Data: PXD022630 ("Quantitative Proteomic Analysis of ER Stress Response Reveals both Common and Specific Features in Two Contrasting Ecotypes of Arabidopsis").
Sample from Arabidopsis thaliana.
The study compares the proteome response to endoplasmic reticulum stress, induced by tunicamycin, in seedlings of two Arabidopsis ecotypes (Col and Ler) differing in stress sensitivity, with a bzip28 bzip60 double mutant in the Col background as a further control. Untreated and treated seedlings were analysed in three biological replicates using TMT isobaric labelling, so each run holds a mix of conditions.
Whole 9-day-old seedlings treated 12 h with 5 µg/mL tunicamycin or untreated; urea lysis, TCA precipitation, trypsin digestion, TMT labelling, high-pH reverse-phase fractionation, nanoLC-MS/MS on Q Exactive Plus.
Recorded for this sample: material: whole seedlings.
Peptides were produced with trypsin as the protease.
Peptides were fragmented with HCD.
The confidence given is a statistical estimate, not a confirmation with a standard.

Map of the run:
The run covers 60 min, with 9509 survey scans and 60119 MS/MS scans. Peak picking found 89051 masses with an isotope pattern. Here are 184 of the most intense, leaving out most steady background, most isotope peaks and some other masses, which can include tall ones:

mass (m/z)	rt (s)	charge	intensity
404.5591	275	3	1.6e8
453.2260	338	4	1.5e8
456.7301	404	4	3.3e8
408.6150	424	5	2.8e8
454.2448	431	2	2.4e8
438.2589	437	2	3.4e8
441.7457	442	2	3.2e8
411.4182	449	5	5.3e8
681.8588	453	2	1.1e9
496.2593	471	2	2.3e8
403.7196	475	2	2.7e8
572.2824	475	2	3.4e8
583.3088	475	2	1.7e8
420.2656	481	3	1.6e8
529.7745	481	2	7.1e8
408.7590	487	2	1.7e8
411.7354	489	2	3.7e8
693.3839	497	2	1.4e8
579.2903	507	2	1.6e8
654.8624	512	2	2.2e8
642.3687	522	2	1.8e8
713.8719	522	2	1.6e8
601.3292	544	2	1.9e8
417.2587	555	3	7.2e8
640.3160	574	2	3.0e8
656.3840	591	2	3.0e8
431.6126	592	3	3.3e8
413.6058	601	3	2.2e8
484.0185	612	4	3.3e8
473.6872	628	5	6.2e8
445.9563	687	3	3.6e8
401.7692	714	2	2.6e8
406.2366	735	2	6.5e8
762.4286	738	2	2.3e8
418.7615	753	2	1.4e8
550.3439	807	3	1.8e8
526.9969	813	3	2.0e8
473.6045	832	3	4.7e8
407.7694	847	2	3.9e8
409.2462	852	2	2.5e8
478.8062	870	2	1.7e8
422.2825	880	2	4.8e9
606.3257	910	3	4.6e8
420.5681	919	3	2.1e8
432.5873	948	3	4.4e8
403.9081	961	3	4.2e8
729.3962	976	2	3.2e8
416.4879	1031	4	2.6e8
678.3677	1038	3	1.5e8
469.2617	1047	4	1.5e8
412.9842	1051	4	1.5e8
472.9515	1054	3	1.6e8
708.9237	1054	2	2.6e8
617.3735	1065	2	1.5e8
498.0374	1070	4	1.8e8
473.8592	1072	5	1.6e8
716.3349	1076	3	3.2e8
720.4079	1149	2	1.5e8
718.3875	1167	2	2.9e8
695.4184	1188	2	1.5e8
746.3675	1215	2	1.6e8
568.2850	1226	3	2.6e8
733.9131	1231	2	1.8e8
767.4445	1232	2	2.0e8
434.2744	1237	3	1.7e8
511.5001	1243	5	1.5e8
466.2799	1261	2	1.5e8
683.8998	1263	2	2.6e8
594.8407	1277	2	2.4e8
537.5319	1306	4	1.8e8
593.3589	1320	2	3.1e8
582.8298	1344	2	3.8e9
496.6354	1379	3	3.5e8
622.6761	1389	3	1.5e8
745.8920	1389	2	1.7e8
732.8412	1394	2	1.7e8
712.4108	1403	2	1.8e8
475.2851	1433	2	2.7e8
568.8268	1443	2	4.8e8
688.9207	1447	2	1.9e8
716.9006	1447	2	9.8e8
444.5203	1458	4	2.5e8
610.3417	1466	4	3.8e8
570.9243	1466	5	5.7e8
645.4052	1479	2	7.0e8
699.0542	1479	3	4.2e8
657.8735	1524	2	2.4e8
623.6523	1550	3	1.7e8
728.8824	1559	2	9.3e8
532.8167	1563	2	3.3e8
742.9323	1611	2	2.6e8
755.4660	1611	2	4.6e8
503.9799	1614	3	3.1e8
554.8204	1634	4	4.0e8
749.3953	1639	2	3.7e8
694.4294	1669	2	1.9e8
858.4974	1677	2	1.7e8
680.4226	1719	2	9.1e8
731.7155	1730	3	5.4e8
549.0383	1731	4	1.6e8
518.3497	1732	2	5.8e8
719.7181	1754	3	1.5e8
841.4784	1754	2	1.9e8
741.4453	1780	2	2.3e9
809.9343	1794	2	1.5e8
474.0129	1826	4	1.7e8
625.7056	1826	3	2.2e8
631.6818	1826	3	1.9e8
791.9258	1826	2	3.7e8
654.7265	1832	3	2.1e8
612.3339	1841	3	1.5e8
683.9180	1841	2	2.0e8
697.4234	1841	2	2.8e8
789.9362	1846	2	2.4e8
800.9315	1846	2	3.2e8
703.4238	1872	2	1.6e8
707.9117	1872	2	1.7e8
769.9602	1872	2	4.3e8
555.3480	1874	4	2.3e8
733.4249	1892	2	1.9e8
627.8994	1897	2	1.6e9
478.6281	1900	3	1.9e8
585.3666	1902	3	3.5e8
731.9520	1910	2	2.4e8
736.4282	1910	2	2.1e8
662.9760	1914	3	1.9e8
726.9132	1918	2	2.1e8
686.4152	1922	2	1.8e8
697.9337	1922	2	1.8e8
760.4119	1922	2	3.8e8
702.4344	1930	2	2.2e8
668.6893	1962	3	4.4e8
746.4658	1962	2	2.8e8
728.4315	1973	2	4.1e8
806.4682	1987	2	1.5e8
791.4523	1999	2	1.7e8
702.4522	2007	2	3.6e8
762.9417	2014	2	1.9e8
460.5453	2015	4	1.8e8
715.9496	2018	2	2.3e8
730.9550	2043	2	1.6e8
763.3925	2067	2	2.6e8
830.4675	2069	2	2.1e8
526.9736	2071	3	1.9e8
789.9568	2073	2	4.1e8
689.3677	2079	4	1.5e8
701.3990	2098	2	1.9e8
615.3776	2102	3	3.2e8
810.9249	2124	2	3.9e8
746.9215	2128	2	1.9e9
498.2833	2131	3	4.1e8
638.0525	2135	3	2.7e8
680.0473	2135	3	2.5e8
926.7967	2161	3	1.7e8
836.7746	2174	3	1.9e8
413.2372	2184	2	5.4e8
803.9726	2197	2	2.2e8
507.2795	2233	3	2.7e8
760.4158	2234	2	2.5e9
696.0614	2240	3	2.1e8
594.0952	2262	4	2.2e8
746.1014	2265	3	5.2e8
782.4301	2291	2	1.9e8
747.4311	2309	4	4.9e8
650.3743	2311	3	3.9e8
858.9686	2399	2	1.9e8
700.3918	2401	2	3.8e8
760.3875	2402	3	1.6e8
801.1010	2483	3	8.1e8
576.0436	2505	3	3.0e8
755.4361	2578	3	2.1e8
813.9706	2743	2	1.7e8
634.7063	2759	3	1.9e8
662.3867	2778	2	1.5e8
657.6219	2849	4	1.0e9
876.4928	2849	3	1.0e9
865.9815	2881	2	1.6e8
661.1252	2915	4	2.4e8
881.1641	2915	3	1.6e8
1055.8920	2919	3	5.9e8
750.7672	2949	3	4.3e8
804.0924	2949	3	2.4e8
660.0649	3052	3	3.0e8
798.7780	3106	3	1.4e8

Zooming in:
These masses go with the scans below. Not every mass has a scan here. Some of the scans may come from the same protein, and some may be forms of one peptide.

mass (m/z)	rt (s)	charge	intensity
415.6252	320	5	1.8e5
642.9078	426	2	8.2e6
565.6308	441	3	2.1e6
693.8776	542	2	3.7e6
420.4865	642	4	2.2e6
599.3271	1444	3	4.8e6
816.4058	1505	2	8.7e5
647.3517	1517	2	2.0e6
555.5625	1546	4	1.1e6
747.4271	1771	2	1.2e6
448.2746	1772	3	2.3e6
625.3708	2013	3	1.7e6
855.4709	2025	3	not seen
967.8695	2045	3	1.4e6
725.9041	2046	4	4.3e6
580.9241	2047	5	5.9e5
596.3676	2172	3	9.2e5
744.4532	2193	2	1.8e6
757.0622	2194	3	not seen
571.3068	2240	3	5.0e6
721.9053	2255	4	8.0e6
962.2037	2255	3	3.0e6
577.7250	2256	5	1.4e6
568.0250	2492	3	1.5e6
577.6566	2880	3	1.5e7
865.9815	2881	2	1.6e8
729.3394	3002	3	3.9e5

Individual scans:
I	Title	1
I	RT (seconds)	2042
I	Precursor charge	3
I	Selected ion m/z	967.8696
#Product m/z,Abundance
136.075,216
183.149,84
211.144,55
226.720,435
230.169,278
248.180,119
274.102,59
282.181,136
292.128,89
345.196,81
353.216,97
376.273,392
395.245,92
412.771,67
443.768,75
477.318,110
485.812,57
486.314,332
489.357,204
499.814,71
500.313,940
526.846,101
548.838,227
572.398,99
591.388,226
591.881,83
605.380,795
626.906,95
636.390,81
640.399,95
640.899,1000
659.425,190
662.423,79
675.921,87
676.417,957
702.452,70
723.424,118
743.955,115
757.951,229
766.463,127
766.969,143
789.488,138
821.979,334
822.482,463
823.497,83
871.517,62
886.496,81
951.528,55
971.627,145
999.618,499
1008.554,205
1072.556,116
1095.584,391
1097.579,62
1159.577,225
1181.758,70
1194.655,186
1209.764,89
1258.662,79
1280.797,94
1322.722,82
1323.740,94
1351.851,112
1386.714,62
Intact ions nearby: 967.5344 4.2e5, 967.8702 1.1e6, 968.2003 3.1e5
Matches:
#1 [TMT6plex]-DK[TMT6plex]SPLPIAAYQVSGEYSM[Oxidation]IK[TMT6plex] as its M+1 isotope (99%)
Source protein: Delta-aminolevulinic acid dehydratase 1, chloroplastic (HEMB1, Q9SFH9)
Fragment annotation: Y immonium (136.075) | int. PL-CO (183.149) | int. PL (211.144) | intact tag (230.169) | int. SGE (274.102) | int. PIA (282.181) | int. YQ (292.128) | b1 (345.196) | y4-H2O++ (353.216) | y1 (376.273) | b3++ (395.245) | b4++ (443.768) | y2 (489.357) | b5++ (500.313) | b6++ (548.838) | y3-CH4SO (572.398) | b7++ (605.380) | y3 (636.390) | b8++ (640.899) | y4-CH4SO (659.425) | b9++ (676.417) | b2 (702.452) | y4 (723.424) | b10++ (757.951) | b3 (789.488) | b11++ (821.979) | y5-CH4SO (822.482) | y5-CH4SO M+1 (823.497) | b12++ (871.517) | y5 (886.496) | y6-CH4SO (951.528) | a5 (971.627) | b5 (999.618) | y7-CH4SO (1008.554) | y7 (1072.556) | y8-CH4SO (1095.584) | y8 (1159.577) | a7 (1181.758) | y9-CH4SO (1194.655) | b7 (1209.764) | y9 (1258.662) | b8 (1280.797) | y10-CH4SO (1322.722) | y10-CH4SO M+1 (1323.740) | b9 (1351.851) | y10 (1386.714)

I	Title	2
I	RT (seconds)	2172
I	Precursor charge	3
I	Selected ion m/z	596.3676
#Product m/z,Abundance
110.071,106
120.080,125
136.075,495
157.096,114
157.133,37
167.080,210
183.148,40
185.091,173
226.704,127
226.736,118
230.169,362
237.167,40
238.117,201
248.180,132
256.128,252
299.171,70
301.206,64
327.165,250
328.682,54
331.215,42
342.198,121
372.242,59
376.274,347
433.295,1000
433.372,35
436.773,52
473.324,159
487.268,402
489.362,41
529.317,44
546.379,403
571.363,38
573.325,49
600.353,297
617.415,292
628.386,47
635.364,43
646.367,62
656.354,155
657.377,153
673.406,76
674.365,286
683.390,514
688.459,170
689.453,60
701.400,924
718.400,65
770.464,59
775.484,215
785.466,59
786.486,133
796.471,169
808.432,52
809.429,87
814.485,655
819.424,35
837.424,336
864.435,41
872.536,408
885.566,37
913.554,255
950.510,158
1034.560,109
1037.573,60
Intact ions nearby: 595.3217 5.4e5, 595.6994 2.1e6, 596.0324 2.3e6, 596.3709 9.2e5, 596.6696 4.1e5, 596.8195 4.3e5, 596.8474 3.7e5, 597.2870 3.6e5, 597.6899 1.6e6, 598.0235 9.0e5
Matches:
#1 [TMT6plex]-AADLTLVPSAAIGK[TMT6plex] as its M+2 isotope (99%)
Source protein: Sulfoquinovosyl transferase SQD2 (SQD2, Q8S4F6)
Fragment annotation: int. PS-CO (157.096) | int. PS-H2O (167.080) | int. PS (185.091) | intact tag (230.169) | int. PSA-H2O (238.117) | int. PSA (256.128) | b1 (301.206) | int. PSAA (327.165) | b2 (372.242) | y1 (376.274) | y2 (433.295) | y7++ (436.773) | b3 (487.268) | y3 (546.379) | b4 (600.353) | y4 (617.415) | a5 (673.406) | b5-H2O (683.390) | y5 (688.459) | y5 M+1 (689.453) | b5 (701.400) | y6 (775.484) | a6 (786.486) | b6-H2O (796.471) | b6 (814.485) | y7 (872.536) | a7 (885.566) | b7 (913.554)

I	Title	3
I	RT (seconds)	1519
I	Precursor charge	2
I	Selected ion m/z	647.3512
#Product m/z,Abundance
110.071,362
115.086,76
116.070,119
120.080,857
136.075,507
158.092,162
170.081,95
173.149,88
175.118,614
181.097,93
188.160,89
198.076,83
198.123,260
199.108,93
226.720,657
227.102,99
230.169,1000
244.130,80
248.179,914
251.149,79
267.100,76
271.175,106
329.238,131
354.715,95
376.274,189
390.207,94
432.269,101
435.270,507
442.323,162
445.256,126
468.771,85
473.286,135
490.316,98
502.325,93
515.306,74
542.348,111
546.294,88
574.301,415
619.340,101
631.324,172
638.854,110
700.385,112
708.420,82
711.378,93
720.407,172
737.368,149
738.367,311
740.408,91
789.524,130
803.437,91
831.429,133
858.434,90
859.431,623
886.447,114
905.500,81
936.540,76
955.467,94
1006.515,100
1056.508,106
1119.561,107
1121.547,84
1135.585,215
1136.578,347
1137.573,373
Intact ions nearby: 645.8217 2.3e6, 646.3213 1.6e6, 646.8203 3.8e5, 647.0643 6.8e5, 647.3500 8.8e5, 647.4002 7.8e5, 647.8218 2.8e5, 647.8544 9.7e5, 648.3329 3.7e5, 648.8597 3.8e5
Matches:
#1 [TMT6plex]-TNEGIDFLR (99%)
Source protein: Small ribosomal subunit protein eS10y (RPS10B, Q9FFS8)
Fragment annotation: F immonium (120.080) | y1-NH3 (158.092) | y1 (175.118) | intact tag (230.169) | y2-NH3 (271.175) | y3 (435.270) | b2 (445.256) | b3 (574.301) | b4 (631.324) | y6 (720.407) | y7-H2O (831.429) | b6 (859.431) | b7 (1006.515)

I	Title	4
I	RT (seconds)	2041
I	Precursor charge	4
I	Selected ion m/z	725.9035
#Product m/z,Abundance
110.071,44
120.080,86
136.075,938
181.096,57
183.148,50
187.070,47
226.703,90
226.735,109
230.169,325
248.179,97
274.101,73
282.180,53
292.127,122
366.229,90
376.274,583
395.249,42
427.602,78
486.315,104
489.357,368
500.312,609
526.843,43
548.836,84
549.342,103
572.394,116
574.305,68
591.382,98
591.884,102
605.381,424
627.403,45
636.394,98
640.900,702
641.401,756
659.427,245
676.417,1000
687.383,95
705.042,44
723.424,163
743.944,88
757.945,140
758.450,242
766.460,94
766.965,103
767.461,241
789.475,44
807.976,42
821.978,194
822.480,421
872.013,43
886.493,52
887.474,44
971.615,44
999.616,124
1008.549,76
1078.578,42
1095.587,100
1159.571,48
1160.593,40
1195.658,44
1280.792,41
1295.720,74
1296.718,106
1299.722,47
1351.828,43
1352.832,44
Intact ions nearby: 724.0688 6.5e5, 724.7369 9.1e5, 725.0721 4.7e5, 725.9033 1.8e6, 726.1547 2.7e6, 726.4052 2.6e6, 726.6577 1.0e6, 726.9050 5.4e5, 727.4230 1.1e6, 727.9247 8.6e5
Matches:
#1 [TMT6plex]-DK[TMT6plex]SPLPIAAYQVSGEYSM[Oxidation]IK[TMT6plex] (99%)
Source protein: Delta-aminolevulinic acid dehydratase 1, chloroplastic (HEMB1, Q9SFH9)
Fragment annotation: Y immonium (136.075) | int. GE (187.070) | intact tag (230.169) | int. SGE (274.101) | int. PIA (282.180) | int. YQ (292.127) | y1 (376.274) | b3++ (395.249) | y2 (489.357) | b5++ (500.312) | b6++ (548.836) | b6++ M+1 (549.342) | y3-CH4SO (572.394) | b7++ (605.381) | y3 (636.394) | b8++ (640.900) | b8++ M+1 (641.401) | y4-CH4SO (659.427) | b9++ (676.417) | y4 (723.424) | b10++ (757.945) | b10++ M+1 (758.450) | b3 (789.475) | b11++ (821.978) | y5-CH4SO (822.480) | y5 (886.493) | a5 (971.615) | b5 (999.616) | y7-CH4SO (1008.549) | y8-CH4SO (1095.587) | y8 (1159.571) | y8 M+1 (1160.593) | b8 (1280.792) | b9 (1351.828) | b9 M+1 (1352.832)

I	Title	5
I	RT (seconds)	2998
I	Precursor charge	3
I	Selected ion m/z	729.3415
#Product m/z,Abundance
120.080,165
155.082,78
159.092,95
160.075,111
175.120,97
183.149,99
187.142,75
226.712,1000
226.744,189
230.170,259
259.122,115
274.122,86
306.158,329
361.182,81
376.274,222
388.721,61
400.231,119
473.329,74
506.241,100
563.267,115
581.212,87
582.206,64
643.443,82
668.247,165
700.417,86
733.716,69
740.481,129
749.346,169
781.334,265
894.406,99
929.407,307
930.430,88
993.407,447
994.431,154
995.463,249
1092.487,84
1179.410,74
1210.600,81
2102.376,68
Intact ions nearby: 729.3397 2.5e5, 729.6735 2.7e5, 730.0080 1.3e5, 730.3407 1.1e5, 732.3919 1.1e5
Matches:
#1 [TMT6plex]-M[Oxidation]EGWEDVVTIISC[Carbamidomethyl]DMR (99%)
Source protein: Protein arginine N-methyltransferase 1.5 (PMRT15, Q8GWT4)
Fragment annotation: W immonium (159.092) | y1 (175.120) | intact tag (230.170) | y2 (306.158) | b2 (506.241) | b3 (563.267) | y4 (581.212) | y4 M+1 (582.206) | y5 (668.247) | b4 (749.346) | y6 (781.334) | y7 (894.406) | b6-CH4SO (929.407) | b6 (993.407) | y8 (995.463) | b7 (1092.487)

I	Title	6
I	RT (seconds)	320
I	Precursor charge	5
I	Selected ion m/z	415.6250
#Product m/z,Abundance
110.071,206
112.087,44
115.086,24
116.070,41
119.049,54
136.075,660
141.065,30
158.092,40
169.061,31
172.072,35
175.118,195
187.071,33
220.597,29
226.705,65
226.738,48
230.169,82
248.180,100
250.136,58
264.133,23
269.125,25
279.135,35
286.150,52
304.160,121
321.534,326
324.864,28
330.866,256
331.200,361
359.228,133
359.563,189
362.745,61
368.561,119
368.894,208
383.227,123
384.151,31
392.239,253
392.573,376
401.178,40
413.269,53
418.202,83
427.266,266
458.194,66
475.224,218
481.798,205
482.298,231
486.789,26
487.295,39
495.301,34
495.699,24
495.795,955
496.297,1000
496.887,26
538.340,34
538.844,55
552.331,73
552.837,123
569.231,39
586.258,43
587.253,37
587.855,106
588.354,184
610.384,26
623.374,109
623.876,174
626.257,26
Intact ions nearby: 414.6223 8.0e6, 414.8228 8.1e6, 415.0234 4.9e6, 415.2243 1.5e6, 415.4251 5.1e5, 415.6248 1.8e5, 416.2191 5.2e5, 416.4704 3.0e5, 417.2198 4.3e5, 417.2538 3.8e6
Matches: unidentified

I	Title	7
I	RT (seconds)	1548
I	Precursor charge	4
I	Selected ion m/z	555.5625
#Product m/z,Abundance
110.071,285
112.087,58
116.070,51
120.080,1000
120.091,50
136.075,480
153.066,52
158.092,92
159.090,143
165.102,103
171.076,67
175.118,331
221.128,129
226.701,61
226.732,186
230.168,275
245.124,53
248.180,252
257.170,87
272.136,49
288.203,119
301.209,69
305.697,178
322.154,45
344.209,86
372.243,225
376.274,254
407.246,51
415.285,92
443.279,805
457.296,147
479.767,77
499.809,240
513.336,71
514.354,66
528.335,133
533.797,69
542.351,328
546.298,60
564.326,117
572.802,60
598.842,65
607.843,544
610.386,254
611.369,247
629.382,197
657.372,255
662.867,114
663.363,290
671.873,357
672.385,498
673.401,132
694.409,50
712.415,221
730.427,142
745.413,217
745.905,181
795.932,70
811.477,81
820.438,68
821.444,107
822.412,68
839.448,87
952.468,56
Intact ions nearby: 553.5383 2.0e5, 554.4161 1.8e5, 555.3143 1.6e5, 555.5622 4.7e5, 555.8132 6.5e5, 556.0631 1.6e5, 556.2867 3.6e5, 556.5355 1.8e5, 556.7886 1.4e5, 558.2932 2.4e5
Matches:
#1 [TMT6plex]-AAAVSTFQSEGLRPTLVSR (99%)
Source protein: hypothetical protein (AT9943_LOCUS18356, A0A7G2FCF7)
Fragment annotation: R-NH3 immonium (112.087) | F immonium (120.080) | y1-NH3 (158.092) | y1 (175.118) | intact tag (230.168) | y2-NH3 (245.124) | b1 (301.209) | b2 (372.243) | a3 (415.285) | b3 (443.279) | y9++ (499.809) | a4 (514.354) | b4 (542.351) | y10++ (564.326) | y11-H2O++ (598.842) | y11++ (607.843) | b5-H2O (611.369) | b5 (629.382) | y12-H2O++ (662.867) | y12-NH3++ (663.363) | y12++ (671.873) | y12++ M+1 (672.385) | b6-H2O (712.415) | b6 (730.427) | y13++ (745.413) | y13++ M+1 (745.905) | y14++ (795.932) | y7-NH3 (811.477) | y15++ (839.448)

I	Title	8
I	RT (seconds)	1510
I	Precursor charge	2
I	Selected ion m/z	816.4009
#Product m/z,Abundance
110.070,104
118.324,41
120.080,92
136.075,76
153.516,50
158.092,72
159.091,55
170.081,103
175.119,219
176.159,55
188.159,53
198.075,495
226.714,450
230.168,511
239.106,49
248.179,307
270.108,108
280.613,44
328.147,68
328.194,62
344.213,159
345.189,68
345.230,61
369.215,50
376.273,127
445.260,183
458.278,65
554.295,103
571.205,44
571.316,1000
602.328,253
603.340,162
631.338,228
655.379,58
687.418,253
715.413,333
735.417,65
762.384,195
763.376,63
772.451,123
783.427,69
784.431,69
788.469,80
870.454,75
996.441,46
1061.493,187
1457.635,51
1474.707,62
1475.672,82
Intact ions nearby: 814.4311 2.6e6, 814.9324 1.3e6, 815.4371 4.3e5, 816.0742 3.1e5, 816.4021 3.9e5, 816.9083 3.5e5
Matches:
#1 [TMT6plex]-NTWMPSDPEGLR (99%)
Source protein: Probable beta-1,3-galactosyltransferase 13 (B3GALT13, Q9LKA9)
Fragment annotation: y1-NH3 (158.092) | W immonium (159.091) | y1 (175.119) | intact tag (230.168) | y3-NH3 (328.194) | b1 (344.213) | y3 (345.230) | b2 (445.260) | y5-NH3 (554.295) | y5 (571.316) | a3 (603.340) | b3 (631.338) | b4 (762.384) | b4 M+1 (763.376) | b7 (1061.493)

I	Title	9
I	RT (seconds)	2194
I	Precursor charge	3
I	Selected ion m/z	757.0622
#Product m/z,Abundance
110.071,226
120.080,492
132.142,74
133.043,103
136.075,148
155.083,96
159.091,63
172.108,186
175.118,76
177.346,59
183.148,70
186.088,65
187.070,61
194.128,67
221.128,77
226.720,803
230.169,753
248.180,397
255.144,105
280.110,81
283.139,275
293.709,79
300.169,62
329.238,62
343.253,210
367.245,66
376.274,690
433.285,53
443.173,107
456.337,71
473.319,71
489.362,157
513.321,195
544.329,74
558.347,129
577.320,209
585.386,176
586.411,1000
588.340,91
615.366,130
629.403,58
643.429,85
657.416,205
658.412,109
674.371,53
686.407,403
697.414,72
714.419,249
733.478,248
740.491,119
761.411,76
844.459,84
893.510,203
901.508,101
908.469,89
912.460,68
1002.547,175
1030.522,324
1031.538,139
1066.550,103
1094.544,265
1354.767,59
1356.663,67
Matches:
#1 [TMT6plex]-M[Oxidation]LSPSFGEPGQC[Carbamidomethyl]FPLK[TMT6plex] (99%)
Source protein: hypothetical protein (AT9943_LOCUS18356, A0A7G2FCF7)
Fragment annotation: F immonium (120.080) | C(cam) immonium (133.043) | intact tag (230.169) | int. PGQ (283.139) | y3++ (293.709) | y4++ (367.245) | y1 (376.274) | int. PGQC[Carbamidomethyl] (443.173) | y2 (489.362) | b3-CH4SO (513.321) | b3 (577.320) | y3 (586.411) | b4 (674.371) | b5-CH4SO (697.414) | y4 (733.478) | b5 (761.411) | y5 (893.510) | b7-CH4SO (901.508) | b6 (908.469) | a8 (1066.550) | b8 (1094.544)

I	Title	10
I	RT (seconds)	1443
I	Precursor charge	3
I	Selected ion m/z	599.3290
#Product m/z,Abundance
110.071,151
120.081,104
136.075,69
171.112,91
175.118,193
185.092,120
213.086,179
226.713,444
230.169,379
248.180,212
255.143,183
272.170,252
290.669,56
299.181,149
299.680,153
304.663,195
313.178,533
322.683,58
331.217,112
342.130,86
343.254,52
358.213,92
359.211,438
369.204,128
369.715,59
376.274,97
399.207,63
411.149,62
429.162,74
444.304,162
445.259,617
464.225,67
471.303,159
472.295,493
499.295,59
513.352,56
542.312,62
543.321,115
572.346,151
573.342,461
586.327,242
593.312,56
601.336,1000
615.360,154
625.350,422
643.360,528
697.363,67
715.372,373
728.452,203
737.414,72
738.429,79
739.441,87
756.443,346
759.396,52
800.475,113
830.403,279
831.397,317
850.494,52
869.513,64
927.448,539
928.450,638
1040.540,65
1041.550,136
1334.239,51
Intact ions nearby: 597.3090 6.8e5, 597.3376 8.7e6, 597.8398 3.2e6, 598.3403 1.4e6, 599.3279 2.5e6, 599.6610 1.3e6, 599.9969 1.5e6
Matches:
#1 [TMT6plex]-TNPTILPDESINPR (99%)
Source protein: Arabinosyltransferase RRA3 (RRA3, Q9LN62)
Fragment annotation: y1 (175.118) | intact tag (230.169) | y2-NH3 (255.143) | y2 (272.170) | b1 (331.217) | int. PDE (342.130) | int. PDES (429.162) | b2 (445.259) | y8++ (464.225) | y4 (499.295) | b3 (542.312) | y5 (586.327) | a4 (615.360) | b4-H2O (625.350) | b4 (643.360) | y6-H2O (697.363) | y6 (715.372) | a5 (728.452) | b5-H2O (738.429) | b5 (756.443) | y7 (830.403) | y8 (927.448) | y9 (1040.540)

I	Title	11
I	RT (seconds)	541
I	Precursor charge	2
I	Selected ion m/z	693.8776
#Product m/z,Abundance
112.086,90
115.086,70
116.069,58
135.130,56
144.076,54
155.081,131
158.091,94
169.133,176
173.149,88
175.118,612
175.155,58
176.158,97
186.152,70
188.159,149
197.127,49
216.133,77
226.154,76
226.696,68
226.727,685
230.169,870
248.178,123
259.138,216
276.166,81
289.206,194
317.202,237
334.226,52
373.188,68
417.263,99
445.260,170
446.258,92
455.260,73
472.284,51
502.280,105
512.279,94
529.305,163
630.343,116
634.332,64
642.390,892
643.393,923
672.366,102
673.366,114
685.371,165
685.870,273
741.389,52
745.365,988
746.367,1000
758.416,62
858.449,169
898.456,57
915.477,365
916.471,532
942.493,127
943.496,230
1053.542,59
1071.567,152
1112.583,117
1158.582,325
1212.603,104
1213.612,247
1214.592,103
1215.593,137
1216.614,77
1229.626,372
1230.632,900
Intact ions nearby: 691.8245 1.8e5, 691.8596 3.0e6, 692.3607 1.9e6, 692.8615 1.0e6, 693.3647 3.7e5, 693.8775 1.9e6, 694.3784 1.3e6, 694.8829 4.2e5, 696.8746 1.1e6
Matches:
#1 [TMT6plex]-SQGQDLGPVTR (99%)
Source protein: hypothetical protein (AT9943_LOCUS18356, A0A7G2FCF7)
Fragment annotation: R-NH3 immonium (112.086) | y1-NH3 (158.091) | y1 (175.118) | intact tag (230.169) | y2-NH3 (259.138) | y2 (276.166) | a1 (289.206) | b1 (317.202) | a2 (417.263) | b2 (445.260) | b2 M+1 (446.258) | y4-NH3 (455.260) | y4 (472.284) | b3 (502.280) | y5-NH3 (512.279) | y5 (529.305) | b4 (630.343) | y6 (642.390) | precursor-NH3++ (685.371) | precursor-NH3++ M+1 (685.870) | b5 (745.365) | b6 (858.449) | b7-NH3 (898.456) | b7 (915.477) | y9 (942.493) | y10-NH3 (1053.542)

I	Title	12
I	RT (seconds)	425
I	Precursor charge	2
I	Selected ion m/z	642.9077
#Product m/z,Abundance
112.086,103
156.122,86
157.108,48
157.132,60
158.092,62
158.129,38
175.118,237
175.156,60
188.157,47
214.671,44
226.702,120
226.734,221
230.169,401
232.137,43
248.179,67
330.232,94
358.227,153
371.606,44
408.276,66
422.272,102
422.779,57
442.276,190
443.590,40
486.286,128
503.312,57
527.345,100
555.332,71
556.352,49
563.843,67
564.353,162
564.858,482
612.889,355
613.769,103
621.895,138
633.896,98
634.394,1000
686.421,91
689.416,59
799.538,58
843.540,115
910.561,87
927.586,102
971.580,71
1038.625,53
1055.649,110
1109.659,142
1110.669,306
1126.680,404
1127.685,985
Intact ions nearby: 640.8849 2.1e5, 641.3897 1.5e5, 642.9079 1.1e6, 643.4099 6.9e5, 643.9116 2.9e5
Matches:
#1 [TMT6plex]-QQK[TMT6plex]PLGR (99%)
Source protein: Small ribosomal subunit protein eS10y (RPS10B, Q9FFS8)
Fragment annotation: R-NH3 immonium (112.086) | y1-H2O (157.108) | y1-NH3 (158.092) | y1 (175.118) | intact tag (230.169) | y2 (232.137) | a1 (330.232) | b1 (358.227) | y4 (442.276) | b2 (486.286) | b5++ (527.345) | precursor-H2O++ (633.896) | precursor-NH3++ (634.394) | y5 (799.538) | b3 (843.540) | y6-NH3 (910.561) | y6 (927.586)

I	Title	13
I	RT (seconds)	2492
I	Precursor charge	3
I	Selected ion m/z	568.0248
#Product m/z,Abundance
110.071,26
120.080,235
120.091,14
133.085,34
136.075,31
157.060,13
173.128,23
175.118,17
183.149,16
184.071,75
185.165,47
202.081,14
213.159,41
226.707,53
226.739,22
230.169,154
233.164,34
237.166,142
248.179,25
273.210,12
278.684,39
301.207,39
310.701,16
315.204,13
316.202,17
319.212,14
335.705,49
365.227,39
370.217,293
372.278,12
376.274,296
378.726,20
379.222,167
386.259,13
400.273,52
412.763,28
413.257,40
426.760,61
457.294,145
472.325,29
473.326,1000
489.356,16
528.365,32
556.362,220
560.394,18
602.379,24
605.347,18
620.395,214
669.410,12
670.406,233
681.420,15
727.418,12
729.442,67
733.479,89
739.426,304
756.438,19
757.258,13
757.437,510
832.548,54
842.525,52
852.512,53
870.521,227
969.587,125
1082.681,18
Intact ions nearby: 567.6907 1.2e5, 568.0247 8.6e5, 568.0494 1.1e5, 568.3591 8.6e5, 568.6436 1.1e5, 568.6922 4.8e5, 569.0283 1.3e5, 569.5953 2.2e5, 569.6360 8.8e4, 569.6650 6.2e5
Matches:
#1 [TMT6plex]-AVGVNSIVLFPK[TMT6plex] (99%)
Source protein: Delta-aminolevulinic acid dehydratase 1, chloroplastic (HEMB1, Q9SFH9)
Fragment annotation: F immonium (120.080) | int. NS-H2O (184.071) | int. IV-CO (185.165) | int. NS (202.081) | int. IV (213.159) | intact tag (230.169) | y2++ (237.166) | a1 (273.210) | b1 (301.207) | y3++ (310.701) | a2 (372.278) | y1 (376.274) | b2 (400.273) | b3 (457.294) | y2 (473.326) | a4 (528.365) | b4 (556.362) | y3-H2O (602.379) | y3 (620.395) | b5 (670.406) | a6 (729.442) | y4 (733.479) | b6-H2O (739.426) | b6 (757.437) | y5 (832.548) | a7 (842.525) | b7-H2O (852.512) | b7 (870.521) | b8 (969.587) | b9 (1082.681)

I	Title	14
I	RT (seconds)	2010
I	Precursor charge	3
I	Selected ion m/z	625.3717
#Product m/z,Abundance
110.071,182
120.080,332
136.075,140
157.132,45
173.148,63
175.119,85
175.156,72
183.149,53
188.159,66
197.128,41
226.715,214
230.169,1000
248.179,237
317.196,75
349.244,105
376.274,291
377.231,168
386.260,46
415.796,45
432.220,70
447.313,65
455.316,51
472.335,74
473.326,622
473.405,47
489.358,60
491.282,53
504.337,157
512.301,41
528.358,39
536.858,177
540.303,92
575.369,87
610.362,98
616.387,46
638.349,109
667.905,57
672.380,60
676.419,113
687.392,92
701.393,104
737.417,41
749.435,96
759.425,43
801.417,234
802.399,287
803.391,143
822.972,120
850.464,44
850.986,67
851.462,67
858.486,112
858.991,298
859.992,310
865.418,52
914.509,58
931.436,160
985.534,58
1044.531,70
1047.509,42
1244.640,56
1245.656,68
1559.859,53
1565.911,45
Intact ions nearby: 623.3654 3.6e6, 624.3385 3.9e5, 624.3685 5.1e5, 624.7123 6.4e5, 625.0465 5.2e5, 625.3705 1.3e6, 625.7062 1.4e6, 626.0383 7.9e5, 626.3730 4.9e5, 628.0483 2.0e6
Matches:
#1 [TMT6plex]-FYFDELK[TMT6plex]PK[TMT6plex] (99%)
Source protein: Probable L-cysteine desulfhydrase, chloroplastic (CpNIFS3, Q3E6S9)
Fragment annotation: F immonium (120.080) | Y immonium (136.075) | intact tag (230.169) | a1 (349.244) | y1 (376.274) | b1 (377.231) | y3++ (415.796) | y2-H2O (455.316) | y4++ (472.335) | y2 (473.326) | a2 (512.301) | y5++ (536.858) | b2 (540.303) | y7++ (667.905) | b7++ (701.393) | y8++ (749.435) | b4 (802.399) | b4 M+1 (803.391) | b5 (931.436) | b6 (1044.531)
Likely co-fragmented peptide: [TMT6plex]-GFGFVNFENSDDAAR (3+), giving y1 (175.119) | y3 (317.196) | y4 (432.220) | b3 (491.282) | b4 (638.349) | b5 (737.417) | b6 (851.462)

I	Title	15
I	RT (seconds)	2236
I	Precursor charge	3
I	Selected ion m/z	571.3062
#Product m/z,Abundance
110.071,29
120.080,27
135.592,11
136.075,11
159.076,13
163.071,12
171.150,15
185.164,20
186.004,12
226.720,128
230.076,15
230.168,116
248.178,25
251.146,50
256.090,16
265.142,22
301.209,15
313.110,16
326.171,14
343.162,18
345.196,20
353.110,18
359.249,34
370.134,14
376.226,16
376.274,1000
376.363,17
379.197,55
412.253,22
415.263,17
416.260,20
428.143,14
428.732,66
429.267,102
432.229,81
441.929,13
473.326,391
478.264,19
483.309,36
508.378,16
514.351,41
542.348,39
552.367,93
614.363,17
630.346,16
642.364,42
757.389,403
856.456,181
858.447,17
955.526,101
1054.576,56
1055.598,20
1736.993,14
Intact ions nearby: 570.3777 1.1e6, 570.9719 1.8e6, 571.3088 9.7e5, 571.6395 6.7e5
Matches:
#1 [TMT6plex]-GYHAPTVAPVWER (40%)
Source protein: Uncharacterized protein (C24_LOCUS22423, A0A5S9Y5K2), if the peptide is right
Fragment annotation: H immonium (110.071) | Y immonium (136.075) | intact tag (230.168) | b6++ (428.732) | b7++ (478.264) | b6 (856.456) | b7 (955.526) | y9 (1054.576)

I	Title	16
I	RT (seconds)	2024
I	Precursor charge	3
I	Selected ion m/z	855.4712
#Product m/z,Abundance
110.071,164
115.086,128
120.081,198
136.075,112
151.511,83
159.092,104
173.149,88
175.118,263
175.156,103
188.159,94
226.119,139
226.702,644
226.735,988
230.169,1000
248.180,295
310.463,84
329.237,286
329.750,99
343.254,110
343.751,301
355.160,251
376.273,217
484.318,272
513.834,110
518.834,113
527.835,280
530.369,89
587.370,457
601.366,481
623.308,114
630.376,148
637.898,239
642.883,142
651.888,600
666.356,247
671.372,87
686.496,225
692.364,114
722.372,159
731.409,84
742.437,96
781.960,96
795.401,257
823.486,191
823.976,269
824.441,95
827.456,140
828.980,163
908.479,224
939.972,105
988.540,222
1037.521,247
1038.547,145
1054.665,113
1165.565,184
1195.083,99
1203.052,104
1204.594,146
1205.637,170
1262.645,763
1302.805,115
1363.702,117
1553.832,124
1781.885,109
Matches:
#1 [TMT6plex]-VK[TMT6plex]PPSSFTPQEIEYLTNR (99%)
Source protein: Malate dehydrogenase 2, peroxisomal (PMDH2, Q9ZP05)
Fragment annotation: F immonium (120.081) | Y immonium (136.075) | y1 (175.118) | int. PQ (226.119) | intact tag (230.169) | b1 (329.237) | b2++ (343.751) | int. PQE (355.160) | b5++ (484.318) | b6-H2O++ (518.834) | b6++ (527.835) | b7++ (601.366) | y10-NH3++ (623.308) | b8-H2O++ (642.883) | b8++ (651.888) | y5 (666.356) | b2 (686.496) | y6 (795.401) | b11++ (828.980) | y7 (908.479) | y16++ (939.972) | y8 (1037.521) | b6 (1054.665) | y9 (1165.565) | y10 (1262.645) | b8 (1302.805) | y11 (1363.702) | y15 (1781.885)

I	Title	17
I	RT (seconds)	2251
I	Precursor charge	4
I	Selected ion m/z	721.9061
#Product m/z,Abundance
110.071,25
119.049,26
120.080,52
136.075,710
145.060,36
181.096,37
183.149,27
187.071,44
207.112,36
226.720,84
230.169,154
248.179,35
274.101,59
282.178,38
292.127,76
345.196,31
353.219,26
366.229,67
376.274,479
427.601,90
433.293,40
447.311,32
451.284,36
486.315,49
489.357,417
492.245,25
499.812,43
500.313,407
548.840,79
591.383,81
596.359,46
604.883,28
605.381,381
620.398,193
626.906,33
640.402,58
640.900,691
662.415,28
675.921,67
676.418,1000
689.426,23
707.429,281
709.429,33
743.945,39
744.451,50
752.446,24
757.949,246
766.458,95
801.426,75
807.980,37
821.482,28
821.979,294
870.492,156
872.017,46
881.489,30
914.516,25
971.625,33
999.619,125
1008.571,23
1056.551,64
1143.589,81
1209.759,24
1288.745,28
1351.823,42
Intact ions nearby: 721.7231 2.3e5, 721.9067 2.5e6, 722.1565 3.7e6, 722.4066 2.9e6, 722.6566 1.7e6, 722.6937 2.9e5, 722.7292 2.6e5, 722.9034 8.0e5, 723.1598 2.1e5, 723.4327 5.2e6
Relative to scan 4, this peptide measures about 15.99 Da lighter. Recurring here: scan 4's b7++, b8++, b9, b9++, b10++, b11++, y1 and y2. Moved by the same mass: that scan's y3 to 620.398, y4 to 707.429, y5 to 870.492, y8 to 1143.589.
Matches:
#1 [TMT6plex]-DK[TMT6plex]SPLPIAAYQVSGEYSMIK[TMT6plex] (99%)
Source protein: Delta-aminolevulinic acid dehydratase 1, chloroplastic (HEMB1, Q9SFH9)
Fragment annotation: Y immonium (136.075) | int. SG (145.060) | int. GE (187.071) | intact tag (230.169) | int. SGE (274.101) | int. PIA (282.178) | int. YQ (292.127) | b1 (345.196) | int. PIAA (353.219) | y1 (376.274) | y2 (489.357) | b5++ (500.313) | b6++ (548.840) | b7++ (605.381) | y3 (620.398) | b8++ (640.900) | b9++ (676.418) | y4-H2O (689.426) | y4 (707.429) | b10++ (757.949) | b11++ (821.979) | y5 (870.492) | a5 (971.625) | b5 (999.619) | y7 (1056.551) | y8 (1143.589) | b7 (1209.759) | b9 (1351.823)

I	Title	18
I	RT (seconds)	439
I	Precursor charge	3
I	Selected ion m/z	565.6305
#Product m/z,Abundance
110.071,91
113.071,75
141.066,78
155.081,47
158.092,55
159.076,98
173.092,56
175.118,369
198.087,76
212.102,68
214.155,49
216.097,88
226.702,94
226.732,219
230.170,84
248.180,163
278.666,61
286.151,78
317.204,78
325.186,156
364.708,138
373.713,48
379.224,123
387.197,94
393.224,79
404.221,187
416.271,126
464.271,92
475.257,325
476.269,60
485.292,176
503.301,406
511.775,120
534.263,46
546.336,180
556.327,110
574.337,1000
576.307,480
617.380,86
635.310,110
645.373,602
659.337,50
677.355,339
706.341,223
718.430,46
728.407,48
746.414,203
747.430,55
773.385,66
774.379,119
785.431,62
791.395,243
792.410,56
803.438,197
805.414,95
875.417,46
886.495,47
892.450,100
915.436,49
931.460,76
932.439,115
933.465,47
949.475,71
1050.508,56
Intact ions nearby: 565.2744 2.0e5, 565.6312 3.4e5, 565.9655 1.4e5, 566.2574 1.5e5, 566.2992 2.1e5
Matches:
#1 [TMT6plex]-SVSAATGTNTTATQR (99%)
Source protein: hypothetical protein (AT9943_LOCUS18356, A0A7G2FCF7)
Fragment annotation: int. SA-H2O (141.066) | int. AT-H2O (155.081) | y1-NH3 (158.092) | int. SA (159.076) | int. AT (173.092) | y1 (175.118) | int. TN-H2O (198.087) | int. TN (216.097) | intact tag (230.170) | y2-NH3 (286.151) | b1 (317.204) | y3-NH3 (387.197) | y3 (404.221) | b2 (416.271) | y4 (475.257) | y4 M+1 (476.269) | b3-H2O (485.292) | b3 (503.301) | a4 (546.336) | b4-H2O (556.327) | b4 (574.337) | y5 (576.307) | a5 (617.380) | b5 (645.373) | y6-H2O (659.337) | y6 (677.355) | a6 (718.430) | b6-H2O (728.407) | b6 (746.414) | b6 M+1 (747.430) | y7-H2O (773.385) | y7-NH3 (774.379) | b7-H2O (785.431) | y7 (791.395) | y7 M+1 (792.410) | b7 (803.438) | y8-NH3 (875.417) | b8-H2O (886.495) | y8 (892.450) | y9-H2O (931.460) | y9-NH3 (932.439) | y9 (949.475) | y10 (1050.508)

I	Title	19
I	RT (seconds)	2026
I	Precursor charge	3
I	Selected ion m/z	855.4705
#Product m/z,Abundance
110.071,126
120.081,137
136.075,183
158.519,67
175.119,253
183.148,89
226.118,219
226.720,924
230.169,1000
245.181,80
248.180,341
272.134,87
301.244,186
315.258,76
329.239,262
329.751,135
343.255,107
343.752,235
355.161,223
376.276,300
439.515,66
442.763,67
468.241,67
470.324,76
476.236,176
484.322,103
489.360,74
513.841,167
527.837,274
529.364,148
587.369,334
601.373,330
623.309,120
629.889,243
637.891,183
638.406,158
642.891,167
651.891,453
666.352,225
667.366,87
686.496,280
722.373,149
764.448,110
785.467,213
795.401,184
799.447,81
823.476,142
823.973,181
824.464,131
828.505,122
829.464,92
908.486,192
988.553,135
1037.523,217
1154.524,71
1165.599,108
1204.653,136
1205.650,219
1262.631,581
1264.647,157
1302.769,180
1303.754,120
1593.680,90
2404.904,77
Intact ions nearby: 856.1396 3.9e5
Same precursor as scan 16 and at about the same time. The peaks in common include scan 16's b7++, b8++, y1, y5, y6, y7, y8 and y10.
Matches:
#1 [TMT6plex]-VK[TMT6plex]PPSSFTPQEIEYLTNR (99%)
Source protein: Malate dehydrogenase 2, peroxisomal (PMDH2, Q9ZP05)
Fragment annotation: F immonium (120.081) | Y immonium (136.075) | y1 (175.119) | intact tag (230.169) | y2-NH3 (272.134) | a1 (301.244) | b1 (329.239) | b2++ (343.752) | int. PQE (355.161) | int. PQEI (468.241) | b5++ (484.322) | b6++ (527.837) | b7++ (601.373) | y10-NH3++ (623.309) | b8-H2O++ (642.891) | b8++ (651.891) | y5 (666.352) | y5 M+1 (667.366) | b2 (686.496) | b10++ (764.448) | y6 (795.401) | y7 (908.486) | y8 (1037.523) | y9 (1165.599) | y10 (1262.631) | b8 (1302.769) | b8 M+1 (1303.754)

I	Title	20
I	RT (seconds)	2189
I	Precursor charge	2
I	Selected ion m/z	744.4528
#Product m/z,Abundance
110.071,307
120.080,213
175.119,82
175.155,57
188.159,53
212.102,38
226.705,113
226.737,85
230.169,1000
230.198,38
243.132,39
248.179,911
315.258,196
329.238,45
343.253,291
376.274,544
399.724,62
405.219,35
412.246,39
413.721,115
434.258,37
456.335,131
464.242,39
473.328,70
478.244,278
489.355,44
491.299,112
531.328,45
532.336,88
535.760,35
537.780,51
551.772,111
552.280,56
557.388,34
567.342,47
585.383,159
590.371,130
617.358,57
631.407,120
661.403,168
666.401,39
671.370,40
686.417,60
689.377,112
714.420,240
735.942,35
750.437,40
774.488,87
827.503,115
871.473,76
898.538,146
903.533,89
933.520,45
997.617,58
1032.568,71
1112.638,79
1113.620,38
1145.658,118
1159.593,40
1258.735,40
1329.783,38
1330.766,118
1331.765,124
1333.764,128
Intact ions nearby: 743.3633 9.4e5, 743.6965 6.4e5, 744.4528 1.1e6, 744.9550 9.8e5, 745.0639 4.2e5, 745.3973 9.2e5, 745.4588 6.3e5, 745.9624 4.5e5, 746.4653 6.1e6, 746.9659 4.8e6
Matches:
#1 [TMT6plex]-ILEEIAVDK[TMT6plex] (99%)
Source protein: Arabinosyltransferase RRA3 (RRA3, Q9LN62)
Fragment annotation: intact tag (230.169) | a1 (315.258) | b1 (343.253) | y1 (376.274) | b2 (456.335) | y2 (491.299) | a3 (557.388) | b3 (585.383) | y3 (590.371) | y4 (661.403) | a4 (686.417) | b4 (714.420) | precursor-NH3++ (735.942) | y5 (774.488) | b5 (827.503) | b6 (898.538) | y6 (903.533) | b7 (997.617) | y7 (1032.568) | b8 (1112.638) | y8 (1145.658)

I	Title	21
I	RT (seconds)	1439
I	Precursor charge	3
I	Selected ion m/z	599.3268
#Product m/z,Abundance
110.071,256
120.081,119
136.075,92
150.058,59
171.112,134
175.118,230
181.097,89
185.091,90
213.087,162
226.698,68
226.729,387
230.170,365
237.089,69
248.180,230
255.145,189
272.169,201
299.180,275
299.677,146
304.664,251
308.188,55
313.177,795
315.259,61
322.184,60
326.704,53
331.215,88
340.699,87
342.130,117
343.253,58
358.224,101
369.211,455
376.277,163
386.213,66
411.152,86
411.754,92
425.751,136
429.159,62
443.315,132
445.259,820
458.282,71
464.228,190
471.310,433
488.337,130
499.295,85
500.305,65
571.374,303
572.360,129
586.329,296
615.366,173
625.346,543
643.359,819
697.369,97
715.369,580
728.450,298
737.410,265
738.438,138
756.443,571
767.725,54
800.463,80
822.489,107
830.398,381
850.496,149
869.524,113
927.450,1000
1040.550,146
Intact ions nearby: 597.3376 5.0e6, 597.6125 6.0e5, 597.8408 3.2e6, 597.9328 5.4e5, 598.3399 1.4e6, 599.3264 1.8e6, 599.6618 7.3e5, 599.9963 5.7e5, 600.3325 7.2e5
The same precursor as scan 10 and at about the same time. The peaks in common include that scan's y1, y2, y4, y5, y6, y7, y8 and y8++.
Matches:
#1 [TMT6plex]-TNPTILPDESINPR (99%)
Source protein: Arabinosyltransferase RRA3 (RRA3, Q9LN62)
Fragment annotation: y1 (175.118) | int. PD-CO (185.091) | int. PD (213.087) | intact tag (230.170) | y2-NH3 (255.145) | y2 (272.169) | b1 (331.215) | int. PDE (342.130) | y3 (386.213) | int. PDES (429.159) | b2 (445.259) | y8++ (464.228) | y4 (499.295) | y5 (586.329) | a4 (615.366) | b4-H2O (625.346) | b4 (643.359) | y6 (715.369) | a5 (728.450) | b5-H2O (738.438) | b5 (756.443) | y7 (830.398) | b6 (869.524) | y8 (927.450)

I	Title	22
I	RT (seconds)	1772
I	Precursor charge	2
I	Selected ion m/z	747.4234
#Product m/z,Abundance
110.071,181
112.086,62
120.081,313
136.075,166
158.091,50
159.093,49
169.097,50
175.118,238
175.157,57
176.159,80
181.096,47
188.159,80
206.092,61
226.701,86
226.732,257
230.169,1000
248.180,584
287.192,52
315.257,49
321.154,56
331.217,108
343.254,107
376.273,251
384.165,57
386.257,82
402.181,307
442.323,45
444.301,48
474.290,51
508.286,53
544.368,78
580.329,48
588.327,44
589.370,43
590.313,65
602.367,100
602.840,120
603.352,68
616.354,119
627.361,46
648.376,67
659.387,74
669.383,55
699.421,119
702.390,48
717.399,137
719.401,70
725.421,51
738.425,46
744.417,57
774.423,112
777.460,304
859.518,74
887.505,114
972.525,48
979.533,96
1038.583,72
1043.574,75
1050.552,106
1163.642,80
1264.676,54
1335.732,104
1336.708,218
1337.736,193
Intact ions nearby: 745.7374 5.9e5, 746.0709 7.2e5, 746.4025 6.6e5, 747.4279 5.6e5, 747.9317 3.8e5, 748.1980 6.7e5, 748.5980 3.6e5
Matches:
#1 [TMT6plex]-TIASDGIVGLYR (99%)
Source protein: ADP,ATP carrier protein 3, mitochondrial (AAC3, O49447)
Fragment annotation: R-NH3 immonium (112.086) | Y immonium (136.075) | y1-NH3 (158.091) | y1 (175.118) | intact tag (230.169) | y2-NH3 (321.154) | b1 (331.217) | b2 (444.301) | y4 (508.286) | b4 (602.367) | b5 (717.399) | precursor-H2O++ (738.425) | b6 (774.423) | y7 (777.460) | a7 (859.518) | b7 (887.505) | y9 (979.533) | b9 (1043.574) | y10 (1050.552) | y11 (1163.642)

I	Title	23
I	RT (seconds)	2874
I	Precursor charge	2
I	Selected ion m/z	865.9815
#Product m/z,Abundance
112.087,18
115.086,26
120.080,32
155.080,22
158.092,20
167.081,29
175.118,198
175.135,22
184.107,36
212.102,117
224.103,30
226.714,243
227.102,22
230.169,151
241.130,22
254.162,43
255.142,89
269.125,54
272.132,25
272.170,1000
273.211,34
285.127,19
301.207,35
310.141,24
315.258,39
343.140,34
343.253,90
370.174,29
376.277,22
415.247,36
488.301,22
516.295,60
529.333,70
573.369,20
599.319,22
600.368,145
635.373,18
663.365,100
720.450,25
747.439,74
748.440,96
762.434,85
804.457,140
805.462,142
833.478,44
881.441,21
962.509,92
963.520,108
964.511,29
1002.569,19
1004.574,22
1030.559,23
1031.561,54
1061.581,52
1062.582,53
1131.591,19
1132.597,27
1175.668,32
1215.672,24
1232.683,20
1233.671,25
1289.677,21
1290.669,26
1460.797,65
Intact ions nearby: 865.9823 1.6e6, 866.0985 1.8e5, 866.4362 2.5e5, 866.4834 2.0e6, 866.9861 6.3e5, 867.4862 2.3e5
Matches:
#1 [TMT6plex]-ANTFVAEVLGLDPR (99%)
Source protein: Malate dehydrogenase 2, peroxisomal (PMDH2, Q9ZP05)
Fragment annotation: R-NH3 immonium (112.087) | F immonium (120.080) | y1-NH3 (158.092) | y1 (175.118) | intact tag (230.169) | y2-H2O (254.162) | y2-NH3 (255.142) | y2 (272.170) | a1 (273.211) | b1 (301.207) | y3-NH3 (370.174) | b2 (415.247) | a3 (488.301) | b3 (516.295) | a4 (635.373) | b4 (663.365) | b5 (762.434) | b6 (833.478) | b7 (962.509) | b7 M+1 (963.520) | b7 M+2 (964.511) | b8 (1061.581) | b8 M+1 (1062.582) | y11 (1215.672)

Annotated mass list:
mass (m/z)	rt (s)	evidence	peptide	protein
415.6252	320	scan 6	unassigned	-
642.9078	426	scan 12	[TMT6plex]-QQK[TMT6plex]PLGR	RPS10B
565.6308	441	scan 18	[TMT6plex]-SVSAATGTNTTATQR	hypothetical protein (A0A7G2FCF7)
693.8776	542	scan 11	[TMT6plex]-SQGQDLGPVTR	hypothetical protein (A0A7G2FCF7)
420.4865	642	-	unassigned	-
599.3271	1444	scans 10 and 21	[TMT6plex]-TNPTILPDESINPR	RRA3
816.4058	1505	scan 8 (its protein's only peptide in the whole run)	[TMT6plex]-NTWMPSDPEGLR	B3GALT13 (rests on one peptide)
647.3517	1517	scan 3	[TMT6plex]-TNEGIDFLR	RPS10B
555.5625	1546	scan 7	[TMT6plex]-AAAVSTFQSEGLRPTLVSR	hypothetical protein (A0A7G2FCF7)
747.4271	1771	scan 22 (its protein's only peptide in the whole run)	[TMT6plex]-TIASDGIVGLYR	AAC3 (rests on one peptide)
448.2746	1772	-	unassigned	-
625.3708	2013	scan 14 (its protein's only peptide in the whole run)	[TMT6plex]-FYFDELK[TMT6plex]PK[TMT6plex]	CpNIFS3 (rests on one peptide)
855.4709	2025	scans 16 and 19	[TMT6plex]-VK[TMT6plex]PPSSFTPQEIEYLTNR	PMDH2
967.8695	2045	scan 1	[TMT6plex]-DK[TMT6plex]SPLPIAAYQVSGEYSM[Oxidation]IK[TMT6plex] as its M+1 isotope	HEMB1
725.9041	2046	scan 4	[TMT6plex]-DK[TMT6plex]SPLPIAAYQVSGEYSM[Oxidation]IK[TMT6plex]	HEMB1
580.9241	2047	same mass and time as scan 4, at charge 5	[TMT6plex]-DK[TMT6plex]SPLPIAAYQVSGEYSM[Oxidation]IK[TMT6plex]	HEMB1
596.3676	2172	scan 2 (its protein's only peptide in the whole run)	[TMT6plex]-AADLTLVPSAAIGK[TMT6plex] as its M+2 isotope	SQD2 (rests on one peptide)
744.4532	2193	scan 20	[TMT6plex]-ILEEIAVDK[TMT6plex]	RRA3
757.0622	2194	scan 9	[TMT6plex]-M[Oxidation]LSPSFGEPGQC[Carbamidomethyl]FPLK[TMT6plex]	hypothetical protein (A0A7G2FCF7)
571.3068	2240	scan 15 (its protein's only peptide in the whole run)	[TMT6plex]-GYHAPTVAPVWER (only a guess)	Uncharacterized protein (A0A5S9Y5K2), if the peptide is right (rests on one peptide)
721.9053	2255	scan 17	[TMT6plex]-DK[TMT6plex]SPLPIAAYQVSGEYSMIK[TMT6plex]	HEMB1
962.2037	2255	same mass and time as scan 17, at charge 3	[TMT6plex]-DK[TMT6plex]SPLPIAAYQVSGEYSMIK[TMT6plex]	HEMB1
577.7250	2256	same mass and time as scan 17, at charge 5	[TMT6plex]-DK[TMT6plex]SPLPIAAYQVSGEYSMIK[TMT6plex]	HEMB1
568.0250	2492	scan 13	[TMT6plex]-AVGVNSIVLFPK[TMT6plex]	HEMB1
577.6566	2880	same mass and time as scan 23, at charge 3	[TMT6plex]-ANTFVAEVLGLDPR	PMDH2
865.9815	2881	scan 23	[TMT6plex]-ANTFVAEVLGLDPR	PMDH2
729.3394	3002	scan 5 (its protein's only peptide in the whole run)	[TMT6plex]-M[Oxidation]EGWEDVVTIISC[Carbamidomethyl]DMR	PMRT15 (rests on one peptide)

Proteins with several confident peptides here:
- Scans 1, 4, 13 and 17: 2 peptides of Delta-aminolevulinic acid dehydratase 1, chloroplastic (HEMB1, Q9SFH9). These scans cover residues 170-181 and 365-384 of its 430 residues.
- Scans 3 and 12: 2 peptides of Small ribosomal subunit protein eS10y (RPS10B, Q9FFS8). These scans cover residues 70-78 and 95-101 of its 180 residues.
- Scans 7, 9, 11 and 18: 4 peptides of hypothetical protein (AT9943_LOCUS18356, A0A7G2FCF7). These scans cover residues 56-74, 395-405, 407-421 and 654-669 of its 803 residues.
- Scans 10, 20 and 21: 2 peptides of Arabinosyltransferase RRA3 (RRA3, Q9LN62). These scans cover residues 131-144 and 148-156 of its 428 residues.
- Scans 16, 19 and 23: 2 peptides of Malate dehydrogenase 2, peroxisomal (PMDH2, Q9ZP05). These scans cover residues 195-208 and 230-247 of its 354 residues.